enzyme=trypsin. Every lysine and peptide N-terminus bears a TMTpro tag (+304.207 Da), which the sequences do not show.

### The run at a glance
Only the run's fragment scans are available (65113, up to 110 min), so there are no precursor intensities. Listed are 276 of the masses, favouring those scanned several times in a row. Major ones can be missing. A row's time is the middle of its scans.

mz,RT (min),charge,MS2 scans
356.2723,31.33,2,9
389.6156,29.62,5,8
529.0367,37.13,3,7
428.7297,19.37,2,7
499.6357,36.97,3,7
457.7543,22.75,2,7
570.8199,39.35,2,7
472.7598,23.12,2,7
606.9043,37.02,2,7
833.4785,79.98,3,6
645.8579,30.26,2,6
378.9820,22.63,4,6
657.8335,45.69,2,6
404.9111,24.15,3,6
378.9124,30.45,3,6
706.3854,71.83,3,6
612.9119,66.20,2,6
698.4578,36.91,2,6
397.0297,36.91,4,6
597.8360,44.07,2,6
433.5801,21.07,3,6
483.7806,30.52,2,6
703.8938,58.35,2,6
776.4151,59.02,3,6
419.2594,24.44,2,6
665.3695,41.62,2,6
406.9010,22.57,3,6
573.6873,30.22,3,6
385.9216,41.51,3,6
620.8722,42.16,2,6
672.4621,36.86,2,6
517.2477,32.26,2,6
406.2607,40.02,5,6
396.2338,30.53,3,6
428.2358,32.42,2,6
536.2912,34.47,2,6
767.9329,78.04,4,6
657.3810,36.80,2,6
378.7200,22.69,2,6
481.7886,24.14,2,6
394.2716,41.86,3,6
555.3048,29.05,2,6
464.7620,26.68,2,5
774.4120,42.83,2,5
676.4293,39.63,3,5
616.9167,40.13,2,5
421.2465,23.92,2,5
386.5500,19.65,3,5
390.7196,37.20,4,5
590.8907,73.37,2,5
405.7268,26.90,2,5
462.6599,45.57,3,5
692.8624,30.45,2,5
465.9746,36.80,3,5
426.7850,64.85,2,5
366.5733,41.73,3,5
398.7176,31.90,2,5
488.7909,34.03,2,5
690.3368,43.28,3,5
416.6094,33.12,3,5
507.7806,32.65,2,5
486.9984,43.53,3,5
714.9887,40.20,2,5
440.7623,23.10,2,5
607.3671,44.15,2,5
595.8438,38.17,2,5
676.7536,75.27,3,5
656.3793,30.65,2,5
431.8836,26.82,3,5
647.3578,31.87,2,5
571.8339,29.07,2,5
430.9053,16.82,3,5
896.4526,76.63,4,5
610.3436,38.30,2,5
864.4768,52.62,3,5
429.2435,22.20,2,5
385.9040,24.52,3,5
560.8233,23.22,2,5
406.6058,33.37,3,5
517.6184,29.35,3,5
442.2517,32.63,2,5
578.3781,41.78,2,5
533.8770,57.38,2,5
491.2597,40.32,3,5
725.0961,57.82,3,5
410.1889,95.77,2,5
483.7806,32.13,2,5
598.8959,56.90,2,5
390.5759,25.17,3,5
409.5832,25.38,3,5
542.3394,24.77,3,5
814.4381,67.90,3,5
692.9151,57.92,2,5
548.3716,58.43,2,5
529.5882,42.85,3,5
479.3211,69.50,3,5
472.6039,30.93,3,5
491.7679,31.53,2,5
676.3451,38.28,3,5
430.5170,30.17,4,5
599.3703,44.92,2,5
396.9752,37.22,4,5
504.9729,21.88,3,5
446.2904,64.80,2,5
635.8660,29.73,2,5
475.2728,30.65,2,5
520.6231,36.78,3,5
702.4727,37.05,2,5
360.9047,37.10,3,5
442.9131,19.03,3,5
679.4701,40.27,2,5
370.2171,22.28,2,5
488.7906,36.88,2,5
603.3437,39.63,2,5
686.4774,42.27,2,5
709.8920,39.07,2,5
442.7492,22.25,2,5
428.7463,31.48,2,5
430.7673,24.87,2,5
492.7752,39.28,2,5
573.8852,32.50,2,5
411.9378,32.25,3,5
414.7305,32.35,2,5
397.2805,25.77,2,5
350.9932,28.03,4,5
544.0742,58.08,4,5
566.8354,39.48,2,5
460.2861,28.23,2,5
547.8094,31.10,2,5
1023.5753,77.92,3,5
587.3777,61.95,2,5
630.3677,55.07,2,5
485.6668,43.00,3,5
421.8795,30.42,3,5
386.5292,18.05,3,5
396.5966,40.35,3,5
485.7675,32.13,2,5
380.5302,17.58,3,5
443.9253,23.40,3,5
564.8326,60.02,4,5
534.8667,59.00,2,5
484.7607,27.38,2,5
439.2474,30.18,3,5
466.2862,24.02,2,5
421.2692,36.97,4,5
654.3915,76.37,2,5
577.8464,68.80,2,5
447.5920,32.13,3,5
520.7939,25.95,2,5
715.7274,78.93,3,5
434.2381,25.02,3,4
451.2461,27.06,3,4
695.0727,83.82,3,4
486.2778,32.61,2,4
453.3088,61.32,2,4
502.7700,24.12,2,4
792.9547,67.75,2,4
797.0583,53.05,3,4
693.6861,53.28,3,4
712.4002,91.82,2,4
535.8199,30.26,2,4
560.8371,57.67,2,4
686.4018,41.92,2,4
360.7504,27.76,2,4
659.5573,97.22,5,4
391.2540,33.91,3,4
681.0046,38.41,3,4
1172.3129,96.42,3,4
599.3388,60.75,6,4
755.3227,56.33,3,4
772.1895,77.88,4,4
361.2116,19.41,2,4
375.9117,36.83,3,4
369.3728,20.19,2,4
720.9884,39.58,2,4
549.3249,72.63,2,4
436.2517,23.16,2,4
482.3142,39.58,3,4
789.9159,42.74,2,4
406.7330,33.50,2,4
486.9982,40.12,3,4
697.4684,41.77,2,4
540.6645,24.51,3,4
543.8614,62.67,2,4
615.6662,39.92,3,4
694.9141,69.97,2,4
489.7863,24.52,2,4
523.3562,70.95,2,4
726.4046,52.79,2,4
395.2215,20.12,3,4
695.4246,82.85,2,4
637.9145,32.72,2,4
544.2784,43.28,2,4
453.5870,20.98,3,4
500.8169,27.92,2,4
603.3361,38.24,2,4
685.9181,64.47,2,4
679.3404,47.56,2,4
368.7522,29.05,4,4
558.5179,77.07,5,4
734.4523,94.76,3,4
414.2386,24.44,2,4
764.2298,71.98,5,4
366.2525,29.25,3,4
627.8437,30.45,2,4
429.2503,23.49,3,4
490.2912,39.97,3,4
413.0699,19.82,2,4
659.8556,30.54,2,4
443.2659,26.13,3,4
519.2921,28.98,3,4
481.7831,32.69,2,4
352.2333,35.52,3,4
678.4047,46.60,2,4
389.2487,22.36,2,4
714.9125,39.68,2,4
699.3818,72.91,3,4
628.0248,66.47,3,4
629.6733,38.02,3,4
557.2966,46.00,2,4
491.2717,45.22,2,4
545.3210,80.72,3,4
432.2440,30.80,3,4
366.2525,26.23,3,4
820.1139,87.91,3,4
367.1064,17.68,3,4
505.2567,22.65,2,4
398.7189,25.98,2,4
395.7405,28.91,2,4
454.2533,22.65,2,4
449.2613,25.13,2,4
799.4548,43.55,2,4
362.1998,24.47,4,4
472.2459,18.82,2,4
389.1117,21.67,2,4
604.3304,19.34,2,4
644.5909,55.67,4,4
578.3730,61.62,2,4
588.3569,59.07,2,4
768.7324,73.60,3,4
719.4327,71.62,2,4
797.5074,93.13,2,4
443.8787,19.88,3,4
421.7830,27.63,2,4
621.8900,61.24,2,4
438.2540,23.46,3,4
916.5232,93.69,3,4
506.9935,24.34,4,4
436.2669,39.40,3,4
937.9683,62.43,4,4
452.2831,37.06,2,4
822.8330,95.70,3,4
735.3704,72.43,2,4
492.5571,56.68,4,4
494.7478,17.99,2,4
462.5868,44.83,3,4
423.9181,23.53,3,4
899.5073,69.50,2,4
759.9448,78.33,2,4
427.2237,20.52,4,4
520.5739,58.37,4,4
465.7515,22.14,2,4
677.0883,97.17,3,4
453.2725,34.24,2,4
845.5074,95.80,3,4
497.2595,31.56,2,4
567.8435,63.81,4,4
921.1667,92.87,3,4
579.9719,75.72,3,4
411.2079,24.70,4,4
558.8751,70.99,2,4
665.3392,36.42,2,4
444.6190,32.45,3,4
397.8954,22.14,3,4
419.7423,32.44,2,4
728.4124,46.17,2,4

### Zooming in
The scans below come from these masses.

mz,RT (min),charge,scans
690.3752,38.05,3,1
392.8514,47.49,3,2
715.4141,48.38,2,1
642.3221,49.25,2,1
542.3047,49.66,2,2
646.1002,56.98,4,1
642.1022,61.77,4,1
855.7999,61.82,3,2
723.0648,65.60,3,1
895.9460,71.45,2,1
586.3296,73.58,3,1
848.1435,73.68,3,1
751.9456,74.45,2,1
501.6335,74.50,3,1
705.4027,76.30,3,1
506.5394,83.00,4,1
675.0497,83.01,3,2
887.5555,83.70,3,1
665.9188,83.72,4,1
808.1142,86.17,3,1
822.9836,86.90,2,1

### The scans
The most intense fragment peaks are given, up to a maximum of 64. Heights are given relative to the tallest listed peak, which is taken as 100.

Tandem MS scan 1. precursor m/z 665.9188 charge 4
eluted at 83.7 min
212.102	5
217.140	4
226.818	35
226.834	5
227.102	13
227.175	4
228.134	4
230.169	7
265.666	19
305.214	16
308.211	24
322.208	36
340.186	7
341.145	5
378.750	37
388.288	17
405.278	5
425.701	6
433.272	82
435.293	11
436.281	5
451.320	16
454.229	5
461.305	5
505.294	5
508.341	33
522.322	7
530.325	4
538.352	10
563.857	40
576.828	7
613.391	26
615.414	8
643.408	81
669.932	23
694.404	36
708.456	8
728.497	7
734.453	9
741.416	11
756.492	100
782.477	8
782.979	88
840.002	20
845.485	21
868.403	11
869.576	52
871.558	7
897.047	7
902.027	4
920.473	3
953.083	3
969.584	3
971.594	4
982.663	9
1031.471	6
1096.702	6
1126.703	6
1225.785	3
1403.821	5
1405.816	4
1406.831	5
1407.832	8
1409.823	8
Fragment ions: b4 756.492, y9^2 782.979, b1 433.272, b3 643.408, b5 869.576, y5^2 563.857, y4 694.404, y2 508.341, y6^2 613.391, y7^2 669.932, y10^2 840.002, y1 451.320, whole tag 305.214, internal-PE 227.102, y8^2 734.453, b6 982.663, a3 615.414, a4 728.497, internal-PEIVK 871.558, internal-PEI 340.186, y9^3 522.322, y5 1126.703, b7 1096.702, internal-INPE 454.229, a1 405.278, internal-NP 212.102, internal-NPE 341.145, internal-LI 227.175, b2 530.325, internal-IN 228.134, y12^2 953.083, y6 1225.785
Proposed peptide: QPLILINPEIVKGEGK
Confidence: secure, 99%

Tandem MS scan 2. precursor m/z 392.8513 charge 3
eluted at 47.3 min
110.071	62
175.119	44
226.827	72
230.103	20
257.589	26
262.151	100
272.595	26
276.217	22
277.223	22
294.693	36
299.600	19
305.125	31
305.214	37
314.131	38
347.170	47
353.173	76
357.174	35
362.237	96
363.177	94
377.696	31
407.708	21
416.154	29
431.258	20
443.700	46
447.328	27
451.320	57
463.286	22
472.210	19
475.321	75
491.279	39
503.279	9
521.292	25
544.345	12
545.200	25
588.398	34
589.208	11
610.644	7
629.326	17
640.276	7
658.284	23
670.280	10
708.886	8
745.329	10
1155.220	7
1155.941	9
Fragment ions: no ion series assigned
Proposed peptide: unknown

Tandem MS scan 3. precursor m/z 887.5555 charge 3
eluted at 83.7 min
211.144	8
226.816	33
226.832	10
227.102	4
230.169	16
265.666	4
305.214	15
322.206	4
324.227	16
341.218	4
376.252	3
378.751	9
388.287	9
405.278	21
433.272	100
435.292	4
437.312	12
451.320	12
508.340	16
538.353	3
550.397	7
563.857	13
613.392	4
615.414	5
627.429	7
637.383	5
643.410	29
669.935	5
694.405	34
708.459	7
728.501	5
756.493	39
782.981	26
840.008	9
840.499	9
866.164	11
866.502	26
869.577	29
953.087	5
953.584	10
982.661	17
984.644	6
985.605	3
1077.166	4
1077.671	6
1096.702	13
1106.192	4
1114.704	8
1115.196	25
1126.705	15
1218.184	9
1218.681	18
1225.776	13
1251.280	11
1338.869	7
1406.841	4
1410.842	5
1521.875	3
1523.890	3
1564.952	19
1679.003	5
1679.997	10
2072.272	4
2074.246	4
Same neutral mass as scan 1, in a different charge state and at about the same time. Shared peaks include that scan's y5, y5^2, y6, y6^2, y7^2, y9^2, y10^2 and y12^2.
Fragment ions: b1 433.272, b4 756.493, y4 694.405, b5 869.577, b3 643.410, y9^2 782.981, a1 405.278, y9 1564.952, b6 982.661, y2 508.340, internal-PLI 324.227, whole tag 305.214, y5 1126.705, y5^2 563.857, b7 1096.702, y6 1225.776, y1 451.320, internal-PLIL 437.312, y12^2+i 953.584, y10^2 840.008, y15^2 1114.704, internal-PL 211.144, internal-PLILI 550.397, y7 1338.869, b14^2+i 1077.671, y7^2 669.935, a3 615.414, a4 728.501, y3 637.383, y12^2 953.087, y10 1679.003, y6^2 613.392, y15-NH3^2 1106.192, internal-PE 227.102, b14^2 1077.166, internal-LIN 341.218
Proposed peptide: QPLILINPEIVKGEGK
Confidence: secure, 99%

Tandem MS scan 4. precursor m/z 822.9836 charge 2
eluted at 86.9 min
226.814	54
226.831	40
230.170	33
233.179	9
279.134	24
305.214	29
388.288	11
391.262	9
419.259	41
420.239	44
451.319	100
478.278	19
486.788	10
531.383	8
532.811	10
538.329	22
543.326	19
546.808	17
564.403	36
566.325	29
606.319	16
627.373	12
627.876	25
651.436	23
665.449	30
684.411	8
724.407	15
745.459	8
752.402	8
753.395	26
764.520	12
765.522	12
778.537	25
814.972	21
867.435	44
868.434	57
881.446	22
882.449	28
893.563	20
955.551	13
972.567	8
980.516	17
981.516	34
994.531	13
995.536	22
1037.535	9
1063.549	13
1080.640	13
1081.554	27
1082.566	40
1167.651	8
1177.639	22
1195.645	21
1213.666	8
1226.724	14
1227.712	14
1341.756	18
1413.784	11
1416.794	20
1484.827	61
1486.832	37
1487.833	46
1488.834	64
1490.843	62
Fragment ions: y1 451.319, b4 867.435, b1 419.259, y2 564.403, y3 665.449, b2 566.325, whole tag 305.214, b6 1081.554, y4 778.537, a2 538.329, y5 893.563, b5 980.516, a3 724.407, y7 1226.724, b6-H2O 1063.549, a1 391.262, b3 752.402
Proposed peptide: NFWDLTLK
Confidence: secure, 99%

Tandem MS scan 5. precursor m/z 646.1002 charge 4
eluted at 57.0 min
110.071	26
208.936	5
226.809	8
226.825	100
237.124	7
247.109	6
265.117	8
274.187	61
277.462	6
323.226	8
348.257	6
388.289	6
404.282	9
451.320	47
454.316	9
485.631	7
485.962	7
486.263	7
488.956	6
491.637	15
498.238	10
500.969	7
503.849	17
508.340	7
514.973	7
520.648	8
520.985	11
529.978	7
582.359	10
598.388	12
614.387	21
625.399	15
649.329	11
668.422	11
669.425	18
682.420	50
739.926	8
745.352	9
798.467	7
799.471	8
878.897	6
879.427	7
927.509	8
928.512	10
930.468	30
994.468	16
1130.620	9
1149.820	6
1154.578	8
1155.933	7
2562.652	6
Fragment ions: y2 274.187, b7^2 682.420, y8-CH4SO 930.468, Imm-H 110.071, b4^2 503.849, y8 994.468, b6^2 625.399, y5 649.329, b3^2 454.316, b9^3 529.978, b8^3 500.969, y4 486.263
Proposed peptide: KVAVWGNHSPTM[+15.9949]YPDVR
Confidence: secure, 99%

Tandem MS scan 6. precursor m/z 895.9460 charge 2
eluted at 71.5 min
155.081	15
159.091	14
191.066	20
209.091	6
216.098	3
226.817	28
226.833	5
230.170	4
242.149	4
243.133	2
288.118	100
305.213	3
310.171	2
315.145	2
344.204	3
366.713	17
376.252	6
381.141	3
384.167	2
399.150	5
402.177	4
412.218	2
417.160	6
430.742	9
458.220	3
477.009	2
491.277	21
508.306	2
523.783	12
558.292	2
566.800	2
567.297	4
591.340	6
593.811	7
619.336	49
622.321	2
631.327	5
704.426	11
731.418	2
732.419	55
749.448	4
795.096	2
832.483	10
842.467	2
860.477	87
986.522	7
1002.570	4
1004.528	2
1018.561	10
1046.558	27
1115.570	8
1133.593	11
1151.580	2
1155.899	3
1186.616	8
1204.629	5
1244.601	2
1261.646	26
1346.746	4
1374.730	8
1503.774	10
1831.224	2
Fragment ions: y3 288.118, b5 860.477, b4 732.419, b3 619.336, b6 1046.558, b9 1261.646, b2 491.277, y2 191.066, internal-PG 155.081, Imm-W 159.091, a4 704.426, b7 1133.593, b11 1503.774, a6 1018.561, a5 832.483, b7-H2O 1115.570, b10 1374.730, b8-H2O 1186.616, b1 376.252, a3 591.340, y4 417.160, b8 1204.629, y4-H2O 399.150, internal-QWS 402.177, internal-QI 242.149, internal-SAG 216.098, whole tag 305.213, b5-H2O 842.467, internal-IE 243.133, internal-QWS-H2O 384.167, internal-QW 315.145
Proposed peptide: ADQIQWSAGIEPGD
Confidence: secure, 99%

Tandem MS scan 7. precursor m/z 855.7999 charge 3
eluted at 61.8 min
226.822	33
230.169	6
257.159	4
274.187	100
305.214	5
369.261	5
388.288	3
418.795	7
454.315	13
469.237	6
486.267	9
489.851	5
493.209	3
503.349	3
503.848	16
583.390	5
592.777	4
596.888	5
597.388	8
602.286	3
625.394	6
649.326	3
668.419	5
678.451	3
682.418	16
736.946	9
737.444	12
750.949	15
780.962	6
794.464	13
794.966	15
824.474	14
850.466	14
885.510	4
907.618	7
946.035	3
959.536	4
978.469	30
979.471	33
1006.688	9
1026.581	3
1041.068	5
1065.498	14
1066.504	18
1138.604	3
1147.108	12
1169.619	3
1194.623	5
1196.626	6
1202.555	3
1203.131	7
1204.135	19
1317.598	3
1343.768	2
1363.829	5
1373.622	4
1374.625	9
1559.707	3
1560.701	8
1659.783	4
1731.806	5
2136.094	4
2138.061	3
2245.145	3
Compared with scan 5, this peptide measures about 15.99 Da lighter. Shared peaks include that scan's b3^2, b4^2, b6^2, b7^2, y2, y4 and y5. Moved by the same mass: that scan's y8 to 978.469.
Fragment ions: y2 274.187, y8+i 979.471, y8 978.469, y9+i 1066.504, b7^2 682.418, b4^2 503.848, b9^2+i 794.966, b8^2 750.949, y9 1065.498, b3^2 454.315, b9^2 794.464, b4 1006.688, y4 486.267, b3 907.618, b2^2 418.795, y4-NH3 469.237, b6^2 625.394, b5^2 596.888, b7 1363.829, whole tag 305.214, b1^2 369.261, y10-H2O^2 592.777, y2-NH3 257.159, y12 1373.622, internal-PTMY 493.209, y10 1202.555, y5 649.326, y13 1559.707
Proposed peptide: KVAVWGNHSPTMYPDVR
Confidence: secure, 99%

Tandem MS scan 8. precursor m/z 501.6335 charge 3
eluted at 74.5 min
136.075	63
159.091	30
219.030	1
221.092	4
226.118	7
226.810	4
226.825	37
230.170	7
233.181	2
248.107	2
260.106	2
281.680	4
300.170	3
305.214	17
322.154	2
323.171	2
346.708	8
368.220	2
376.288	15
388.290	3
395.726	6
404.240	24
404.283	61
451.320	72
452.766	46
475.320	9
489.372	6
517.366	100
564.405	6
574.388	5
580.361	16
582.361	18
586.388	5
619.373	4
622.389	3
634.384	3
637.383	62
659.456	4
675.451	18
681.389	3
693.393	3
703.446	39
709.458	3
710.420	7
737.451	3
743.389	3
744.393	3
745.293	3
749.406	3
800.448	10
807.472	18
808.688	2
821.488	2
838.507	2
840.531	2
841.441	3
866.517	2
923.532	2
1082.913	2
Fragment ions: b2 517.366, y1 451.320, Imm-Y 136.075, y3 637.383, b1 404.283, b3 703.446, Imm-W 159.091, a3 675.451, whole tag 305.214, y2 580.361, a1 376.288, y4 800.448, a2 489.372, y2-H2O^2 281.680, y3-H2O 619.373, internal-YG 221.092, internal-LW 300.170, b5 923.532, b4 866.517
Proposed peptide: VLWYGEK
Confidence: secure, 99%

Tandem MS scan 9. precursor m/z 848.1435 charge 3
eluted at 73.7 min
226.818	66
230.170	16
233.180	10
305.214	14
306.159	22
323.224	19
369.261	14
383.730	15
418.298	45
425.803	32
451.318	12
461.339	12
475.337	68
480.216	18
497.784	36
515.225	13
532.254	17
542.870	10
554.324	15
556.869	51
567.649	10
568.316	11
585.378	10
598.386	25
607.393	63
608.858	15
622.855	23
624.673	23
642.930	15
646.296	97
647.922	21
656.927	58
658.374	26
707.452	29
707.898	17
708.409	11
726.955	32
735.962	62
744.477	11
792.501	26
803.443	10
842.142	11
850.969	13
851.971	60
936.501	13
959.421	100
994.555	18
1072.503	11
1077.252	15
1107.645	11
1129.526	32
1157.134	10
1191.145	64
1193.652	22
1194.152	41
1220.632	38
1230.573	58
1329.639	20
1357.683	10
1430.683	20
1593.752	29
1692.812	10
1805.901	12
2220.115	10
Fragment ions: y8 959.421, y5 646.296, b3^2 475.337, b5^2 607.393, b8^2 735.962, b6^2 656.927, y11 1230.573, b4^2 556.869, b8-H2O^2 726.955, y10 1129.526, b2^2 425.803, y14 1593.752, b7^2 707.452, b9^2 792.501, b5-H2O^2 598.386, y2 306.159, b6-H2O^2 647.922, y13 1430.683, y12 1329.639, y8^2 480.216, y4 532.254, whole tag 305.214, b1^2 369.261, y4-NH3 515.225, y16 1805.901, y9 1072.503, precursor-H2O^3 842.142, y15 1692.812
Proposed peptide: KLVYTVTGLPTDNPEMR
Confidence: secure, 99%

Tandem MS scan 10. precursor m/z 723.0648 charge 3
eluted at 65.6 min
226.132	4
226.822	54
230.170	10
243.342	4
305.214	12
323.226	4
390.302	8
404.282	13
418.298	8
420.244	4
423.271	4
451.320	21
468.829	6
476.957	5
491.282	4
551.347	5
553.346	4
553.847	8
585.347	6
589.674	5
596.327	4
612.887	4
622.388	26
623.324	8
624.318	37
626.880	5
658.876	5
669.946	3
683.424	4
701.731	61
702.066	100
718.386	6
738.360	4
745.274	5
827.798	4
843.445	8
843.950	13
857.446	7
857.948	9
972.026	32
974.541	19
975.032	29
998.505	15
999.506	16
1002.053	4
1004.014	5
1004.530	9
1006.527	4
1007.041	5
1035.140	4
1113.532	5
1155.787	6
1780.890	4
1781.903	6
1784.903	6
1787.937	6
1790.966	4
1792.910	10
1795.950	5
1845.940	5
Fragment ions: precursor-CH4SO^3+i 702.066, precursor-CH4SO^3 701.731, y8+i 999.506, y8 998.505, whole tag 305.214, a1 390.302, b1 418.298, b5^2 585.347, y9 1113.532, b6^2 658.876, y6 738.360
Proposed peptide: LGM[+15.9949]KDFLNTNAYR
Confidence: probable, 90%

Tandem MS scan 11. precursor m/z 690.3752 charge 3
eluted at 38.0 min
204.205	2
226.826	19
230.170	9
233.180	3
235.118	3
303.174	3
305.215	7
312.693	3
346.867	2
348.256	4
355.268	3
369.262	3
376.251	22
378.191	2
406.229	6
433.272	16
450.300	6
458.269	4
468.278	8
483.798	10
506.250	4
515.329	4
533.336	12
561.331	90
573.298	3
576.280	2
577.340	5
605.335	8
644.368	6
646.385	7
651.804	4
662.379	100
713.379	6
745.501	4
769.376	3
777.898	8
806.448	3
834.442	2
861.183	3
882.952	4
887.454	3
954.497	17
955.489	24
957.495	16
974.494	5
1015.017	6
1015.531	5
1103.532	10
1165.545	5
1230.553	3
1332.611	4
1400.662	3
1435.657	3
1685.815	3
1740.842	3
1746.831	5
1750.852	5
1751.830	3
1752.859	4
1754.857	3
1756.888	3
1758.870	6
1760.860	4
Fragment ions: b3^2 483.798, y9 1103.532, b8^2 777.898, whole tag 305.215, b7^2 713.379, y5 644.368, y8 974.494, y11 1332.611, y4 515.329, b1^2 369.262, y2 303.174, y7 887.454, b8-NH3^2 769.376, b9^2 834.442
Proposed peptide: KNDESNEEIVQR
Confidence: probable, 90%

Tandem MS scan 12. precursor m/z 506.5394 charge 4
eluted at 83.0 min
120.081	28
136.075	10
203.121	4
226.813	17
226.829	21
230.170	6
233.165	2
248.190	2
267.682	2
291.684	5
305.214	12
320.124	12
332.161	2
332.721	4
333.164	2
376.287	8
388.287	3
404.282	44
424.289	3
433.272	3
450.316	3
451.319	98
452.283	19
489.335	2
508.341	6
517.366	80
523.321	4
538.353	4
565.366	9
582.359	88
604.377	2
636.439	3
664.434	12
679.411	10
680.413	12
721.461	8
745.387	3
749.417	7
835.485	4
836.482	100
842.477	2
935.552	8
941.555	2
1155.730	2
Fragment ions: y1 451.319, Imm-F 120.081, b1 452.283, whole tag 305.214, b3 679.411, Imm-Y 136.075, b2 565.366, y2 538.353, a1 424.289, b4 842.477, b5 941.555
Proposed peptide: FLNYVSLDTQSK
Confidence: secure, 99%

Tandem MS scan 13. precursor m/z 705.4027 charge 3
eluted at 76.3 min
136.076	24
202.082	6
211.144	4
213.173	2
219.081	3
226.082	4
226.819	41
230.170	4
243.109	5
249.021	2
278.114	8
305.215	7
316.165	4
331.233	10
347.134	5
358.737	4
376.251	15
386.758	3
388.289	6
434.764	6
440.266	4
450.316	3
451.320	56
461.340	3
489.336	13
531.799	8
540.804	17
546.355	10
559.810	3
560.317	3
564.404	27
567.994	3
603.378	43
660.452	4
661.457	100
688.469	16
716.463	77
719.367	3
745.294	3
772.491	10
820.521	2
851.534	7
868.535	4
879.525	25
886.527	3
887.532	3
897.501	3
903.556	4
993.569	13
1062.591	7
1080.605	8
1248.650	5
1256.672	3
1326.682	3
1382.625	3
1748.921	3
Fragment ions: y3 661.457, b5 716.463, y1 451.320, b4 603.378, y2 564.404, b6 879.525, Imm-Y 136.076, a5 688.469, b1 376.251, b2 489.336, b7 993.569, y4-NH3 772.491, b3 546.355, y3^2 331.233, internal-YN 278.114, b8 1080.605, b8-H2O 1062.591, a6 851.534, whole tag 305.215, internal-NS 202.082, internal-NQ 243.109, y5 903.556, internal-PL 211.144, internal-SM 219.081, y5-NH3+i 887.532, y5-NH3 886.527, a2 461.340
Proposed peptide: ALGGLYNSMNQPLK
Confidence: secure, 99%

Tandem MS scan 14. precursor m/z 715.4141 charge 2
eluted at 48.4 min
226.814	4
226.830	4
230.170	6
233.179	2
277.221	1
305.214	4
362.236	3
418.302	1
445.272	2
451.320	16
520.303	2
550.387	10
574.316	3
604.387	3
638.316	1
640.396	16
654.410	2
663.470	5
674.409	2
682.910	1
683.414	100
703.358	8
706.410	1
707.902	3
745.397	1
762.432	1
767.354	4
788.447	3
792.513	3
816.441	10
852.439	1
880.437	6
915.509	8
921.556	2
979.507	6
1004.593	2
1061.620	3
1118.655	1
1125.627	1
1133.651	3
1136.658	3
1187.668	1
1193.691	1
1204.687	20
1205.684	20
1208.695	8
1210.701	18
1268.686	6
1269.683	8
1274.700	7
Fragment ions: precursor-CH4SO^2 683.414, y1 451.320, y2 550.387, b5-CH4SO 816.441, b4-CH4SO 703.358, b6-CH4SO 915.509, b6 979.507, b5 880.437, y3 663.470, b4 767.354, whole tag 305.214, b1 362.236, y4 792.513, b3-CH4SO 574.316, y5 921.556, y6-CH4SO 1004.593, b2-CH4SO 445.272, precursor-H2O^2 706.410, a5 852.439, b3 638.316
Proposed peptide: GM[+15.9949]EEIVK
Confidence: secure, 99%

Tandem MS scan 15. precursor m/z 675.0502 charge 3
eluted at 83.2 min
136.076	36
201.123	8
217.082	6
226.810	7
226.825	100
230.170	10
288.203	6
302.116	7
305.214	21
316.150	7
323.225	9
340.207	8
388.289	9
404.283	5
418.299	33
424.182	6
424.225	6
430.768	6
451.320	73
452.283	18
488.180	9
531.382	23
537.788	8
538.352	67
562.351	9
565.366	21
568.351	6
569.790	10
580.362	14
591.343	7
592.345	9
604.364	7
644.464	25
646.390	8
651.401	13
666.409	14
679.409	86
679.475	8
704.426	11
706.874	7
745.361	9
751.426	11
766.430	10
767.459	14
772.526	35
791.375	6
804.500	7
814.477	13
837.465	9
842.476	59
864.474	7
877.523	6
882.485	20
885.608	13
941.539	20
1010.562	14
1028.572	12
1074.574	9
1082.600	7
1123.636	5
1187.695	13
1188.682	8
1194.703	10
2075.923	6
The same neutral mass as scan 12, in a different charge state and at about the same time. Shared peaks include that scan's b1, b2, b3, b4, b5, y1 and y2.
Fragment ions: b3 679.409, y1 451.320, y2 538.352, b4 842.476, Imm-Y 136.076, whole tag 305.214, b2 565.366, b5 941.539, y5 882.485, b1 452.283, y3 666.409, b6-H2O 1010.562, y4 767.459, a4 814.477, b6 1028.572, internal-SL 201.123, y7 1082.600, internal-SLD 316.150, y8^2 591.343, y5-H2O 864.474, internal-DT 217.082
Proposed peptide: FLNYVSLDTQSK
Confidence: secure, 99%

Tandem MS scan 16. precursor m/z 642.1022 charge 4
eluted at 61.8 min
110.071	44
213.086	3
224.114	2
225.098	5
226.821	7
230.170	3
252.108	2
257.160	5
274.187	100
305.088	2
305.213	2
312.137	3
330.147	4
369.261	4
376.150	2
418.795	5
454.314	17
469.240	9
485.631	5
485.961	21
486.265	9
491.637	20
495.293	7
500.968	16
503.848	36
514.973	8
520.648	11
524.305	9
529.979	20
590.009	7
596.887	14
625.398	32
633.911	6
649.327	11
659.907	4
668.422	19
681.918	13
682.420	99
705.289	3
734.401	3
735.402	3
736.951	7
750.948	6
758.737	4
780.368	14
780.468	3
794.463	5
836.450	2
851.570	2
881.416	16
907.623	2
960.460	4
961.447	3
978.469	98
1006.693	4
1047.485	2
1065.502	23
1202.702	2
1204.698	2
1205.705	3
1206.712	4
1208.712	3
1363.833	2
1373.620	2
Same neutral mass as scan 7, in a different charge state and at about the same time. Recurring here: that scan's b8^2, b9^2, y2, y4, y5, y8, y9 and y12.
Fragment ions: y2 274.187, b7^2 682.420, y8 978.469, Imm-H 110.071, b4^2 503.848, b6^2 625.398, y9 1065.502, b9^3 529.979, b3^2 454.314, y7 881.416, b8^3 500.968, b5^2 596.887, y6 780.368, y5 649.327, y4-NH3 469.240, y4 486.265, b8^2 750.948, b2^2 418.795, b9^2 794.463, y2-NH3 257.160, internal-HS 225.098, y8-H2O 960.460, b1^2 369.261, internal-PTM 330.147, b4 1006.693, internal-PTMYPD 705.289, internal-PTM-H2O 312.137, y8-NH3 961.447, internal-PD 213.086, y9-H2O 1047.485, internal-NH-CO 224.114, b3 907.623, internal-YPD 376.150, b7 1363.833, whole tag 305.213, internal-NH 252.108, y12 1373.620
Proposed peptide: KVAVWGNHSPTMYPDVR
Confidence: secure, 99%

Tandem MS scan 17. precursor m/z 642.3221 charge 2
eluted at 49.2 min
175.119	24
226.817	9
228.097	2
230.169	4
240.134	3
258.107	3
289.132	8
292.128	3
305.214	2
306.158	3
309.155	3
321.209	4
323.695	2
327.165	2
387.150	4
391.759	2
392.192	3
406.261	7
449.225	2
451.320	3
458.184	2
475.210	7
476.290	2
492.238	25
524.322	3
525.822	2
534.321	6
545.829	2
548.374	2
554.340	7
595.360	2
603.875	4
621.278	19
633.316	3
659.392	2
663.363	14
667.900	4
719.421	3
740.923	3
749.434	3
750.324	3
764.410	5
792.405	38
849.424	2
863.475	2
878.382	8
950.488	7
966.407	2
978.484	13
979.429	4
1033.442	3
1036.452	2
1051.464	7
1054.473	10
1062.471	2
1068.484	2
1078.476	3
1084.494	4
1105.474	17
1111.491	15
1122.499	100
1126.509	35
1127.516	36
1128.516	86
Fragment ions: b4 792.405, y3 492.238, y1 175.119, y4 621.278, b3 663.363, b5 978.484, y6 878.382, y2-NH3 289.132, a5 950.488, y3-NH3 475.210, b1 406.261, b2 534.321, a4 764.410, internal-QEE 387.150, precursor-H2O^2 633.316, y5 750.324, y2 306.158, whole tag 305.214
Proposed peptide: TQEEWMR
Confidence: secure, 99%

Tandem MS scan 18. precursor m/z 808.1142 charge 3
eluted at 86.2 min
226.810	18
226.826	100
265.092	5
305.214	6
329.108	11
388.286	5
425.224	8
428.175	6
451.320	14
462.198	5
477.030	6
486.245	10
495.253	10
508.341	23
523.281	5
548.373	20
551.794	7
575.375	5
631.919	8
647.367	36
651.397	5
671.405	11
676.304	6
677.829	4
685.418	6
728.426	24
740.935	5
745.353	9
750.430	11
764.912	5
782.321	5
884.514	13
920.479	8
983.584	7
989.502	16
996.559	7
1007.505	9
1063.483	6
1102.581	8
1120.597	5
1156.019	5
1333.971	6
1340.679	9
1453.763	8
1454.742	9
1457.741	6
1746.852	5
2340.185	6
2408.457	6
Fragment ions: no ion series assigned
Proposed peptide: unidentified

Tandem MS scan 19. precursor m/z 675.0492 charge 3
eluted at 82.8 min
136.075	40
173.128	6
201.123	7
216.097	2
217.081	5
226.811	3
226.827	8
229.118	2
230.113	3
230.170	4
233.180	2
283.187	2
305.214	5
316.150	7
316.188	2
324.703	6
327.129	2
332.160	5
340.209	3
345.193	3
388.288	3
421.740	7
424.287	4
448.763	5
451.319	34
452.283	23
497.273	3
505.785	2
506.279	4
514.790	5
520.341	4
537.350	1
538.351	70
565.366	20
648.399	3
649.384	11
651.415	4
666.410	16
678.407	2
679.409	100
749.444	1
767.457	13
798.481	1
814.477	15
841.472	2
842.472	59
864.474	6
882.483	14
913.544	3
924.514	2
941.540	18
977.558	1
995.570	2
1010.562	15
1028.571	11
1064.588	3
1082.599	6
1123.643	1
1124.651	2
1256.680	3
Same neutral mass as scan 12, in a different charge state and at about the same time. Shared peaks include that scan's b1, b2, b3, b4, b5, y1 and y2.
Fragment ions: b3 679.409, y2 538.351, b4 842.472, Imm-Y 136.075, y1 451.319, b1 452.283, b2 565.366, b5 941.540, y3 666.410, b6-H2O 1010.562, a4 814.477, y5 882.483, y4 767.457, b6 1028.571, y3-NH3 649.384, internal-SL 201.123, internal-SLD 316.150, internal-SL-CO 173.128, y7 1082.599, y5-H2O 864.474, y3-H2O^2 324.703, internal-DT 217.081, whole tag 305.214, a1 424.287, a3 651.415, y2-H2O 520.341, a5 913.544, y7-H2O 1064.588, internal-TQ 230.113, y3-H2O 648.399, b8 1256.680, internal-QS 216.097, internal-LD 229.118, y6 995.570, b5-NH3 924.514, y4-H2O 749.444, b7-H2O 1123.643, y6-H2O 977.558
Proposed peptide: FLNYVSLDTQSK
Confidence: secure, 99%

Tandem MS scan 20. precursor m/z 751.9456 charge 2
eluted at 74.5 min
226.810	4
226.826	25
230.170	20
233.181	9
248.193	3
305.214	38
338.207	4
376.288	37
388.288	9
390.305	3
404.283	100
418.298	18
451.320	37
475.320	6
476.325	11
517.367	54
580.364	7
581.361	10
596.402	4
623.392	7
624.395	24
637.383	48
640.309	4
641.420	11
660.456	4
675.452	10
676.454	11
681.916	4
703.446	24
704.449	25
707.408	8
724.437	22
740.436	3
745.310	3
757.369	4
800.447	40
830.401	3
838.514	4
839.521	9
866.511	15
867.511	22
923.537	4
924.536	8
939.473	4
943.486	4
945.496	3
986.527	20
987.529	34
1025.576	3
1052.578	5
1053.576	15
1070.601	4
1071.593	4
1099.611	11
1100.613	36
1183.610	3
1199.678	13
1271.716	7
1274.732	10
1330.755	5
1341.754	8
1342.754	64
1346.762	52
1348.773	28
Same neutral mass as scan 8, at another charge and at about the same time. The peaks in common include that scan's b2, b3, b4, b5, y1, y2, y3 and y4.
Fragment ions: b1 404.283, b2 517.367, y3 637.383, y4 800.447, whole tag 305.214, a1 376.288, y1 451.320, b3 703.446, y5 986.527, b4 866.511, y6 1099.611, a3 675.452, y2 580.364, b6 1052.578, b5 923.537, a4 838.514
Proposed peptide: VLWYGEK
Confidence: secure, 99%

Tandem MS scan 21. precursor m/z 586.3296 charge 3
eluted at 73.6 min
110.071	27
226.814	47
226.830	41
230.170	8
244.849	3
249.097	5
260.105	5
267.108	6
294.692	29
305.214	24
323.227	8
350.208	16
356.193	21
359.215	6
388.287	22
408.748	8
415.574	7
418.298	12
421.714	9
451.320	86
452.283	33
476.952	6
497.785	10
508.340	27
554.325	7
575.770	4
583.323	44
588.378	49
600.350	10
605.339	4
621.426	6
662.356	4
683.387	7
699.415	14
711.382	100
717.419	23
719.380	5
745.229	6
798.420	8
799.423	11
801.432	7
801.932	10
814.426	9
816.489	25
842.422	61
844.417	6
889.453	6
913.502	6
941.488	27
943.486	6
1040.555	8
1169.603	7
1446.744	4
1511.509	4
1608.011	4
Fragment ions: b3 711.382, y1 451.320, b4 842.422, y2 588.378, b2 583.323, b1 452.283, y2^2 294.692, Imm-H 110.071, b5 941.488, y4 816.489, whole tag 305.214, y3 717.419, y3-H2O^2 350.208, y3-H2O 699.415, a4 814.426, b6 1040.555, y4^2 408.748, b7 1169.603, a3 683.387, a5 913.502, y3^2 359.215, internal-EH 267.108, internal-EH-H2O 249.097, internal-MQ 260.105
Proposed peptide: FMQMVVEHK
Confidence: secure, 99%

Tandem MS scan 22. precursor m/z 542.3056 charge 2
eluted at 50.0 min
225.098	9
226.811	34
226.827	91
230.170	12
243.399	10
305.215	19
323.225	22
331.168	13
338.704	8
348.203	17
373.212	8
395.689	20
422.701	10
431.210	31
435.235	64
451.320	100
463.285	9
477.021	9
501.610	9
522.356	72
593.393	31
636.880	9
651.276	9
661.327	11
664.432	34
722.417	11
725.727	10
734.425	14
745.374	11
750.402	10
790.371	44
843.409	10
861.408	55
Fragment ions: no ion series assigned
Proposed peptide: unassigned

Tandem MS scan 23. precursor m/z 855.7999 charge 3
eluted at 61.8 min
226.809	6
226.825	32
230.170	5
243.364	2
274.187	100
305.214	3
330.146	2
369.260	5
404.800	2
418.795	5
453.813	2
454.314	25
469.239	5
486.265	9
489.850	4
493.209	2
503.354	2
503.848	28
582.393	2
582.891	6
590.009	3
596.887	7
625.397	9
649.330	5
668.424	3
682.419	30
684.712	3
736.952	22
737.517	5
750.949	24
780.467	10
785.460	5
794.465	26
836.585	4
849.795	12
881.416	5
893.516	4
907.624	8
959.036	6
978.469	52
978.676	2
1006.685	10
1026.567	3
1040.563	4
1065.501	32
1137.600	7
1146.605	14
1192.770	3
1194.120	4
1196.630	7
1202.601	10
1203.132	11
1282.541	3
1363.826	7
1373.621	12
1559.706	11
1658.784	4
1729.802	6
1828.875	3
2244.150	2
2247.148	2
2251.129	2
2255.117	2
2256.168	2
The same precursor as scan 7 and at about the same time. The peaks in common include that scan's b9^2, y2, y4, y5, y8, y9, y12 and y13.
Fragment ions: y2 274.187, y8 978.469, y9 1065.501, b7^2 682.419, b4^2 503.848, b9^2 794.465, b3^2 454.314, b8^2 750.949, b15^2 1146.605, precursor-H2O^3 849.795, y12 1373.621, y13 1559.706, b4 1006.685, b6^2 625.397, y4 486.265, b3 907.624, b5^2 596.887, b15-H2O^2 1137.600, b7 1363.826, y15 1729.802, b12^2 959.036, b2^2 418.795, b9-H2O^2 785.460, b1 737.517, y4-NH3 469.239, y7 881.416, y5 649.330, b1^2 369.260, b11^2 893.516, b2 836.585, b13^2 1040.563, y14 1658.784, b5 1192.770, y16 1828.875, whole tag 305.214, internal-PTM 330.146, internal-PTMY 493.209
Proposed peptide: KVAVWGNHSPTMYPDVR
Confidence: secure, 99%

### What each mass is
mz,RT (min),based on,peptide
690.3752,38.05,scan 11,KNDESNEEIVQR
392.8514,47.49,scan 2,unassigned
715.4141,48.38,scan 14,GM[+15.9949]EEIVK
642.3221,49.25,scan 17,TQEEWMR
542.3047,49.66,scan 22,unassigned
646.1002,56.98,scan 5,KVAVWGNHSPTM[+15.9949]YPDVR
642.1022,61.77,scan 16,KVAVWGNHSPTMYPDVR
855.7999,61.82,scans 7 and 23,KVAVWGNHSPTMYPDVR
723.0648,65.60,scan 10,LGM[+15.9949]KDFLNTNAYR
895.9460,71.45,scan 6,ADQIQWSAGIEPGD
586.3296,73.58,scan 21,FMQMVVEHK
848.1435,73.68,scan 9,KLVYTVTGLPTDNPEMR
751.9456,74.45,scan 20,VLWYGEK
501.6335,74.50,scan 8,VLWYGEK
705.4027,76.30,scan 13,ALGGLYNSMNQPLK
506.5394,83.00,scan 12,FLNYVSLDTQSK
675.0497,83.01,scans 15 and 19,FLNYVSLDTQSK
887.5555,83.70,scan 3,QPLILINPEIVKGEGK
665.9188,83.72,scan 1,QPLILINPEIVKGEGK
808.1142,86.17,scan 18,unassigned
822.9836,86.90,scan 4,NFWDLTLK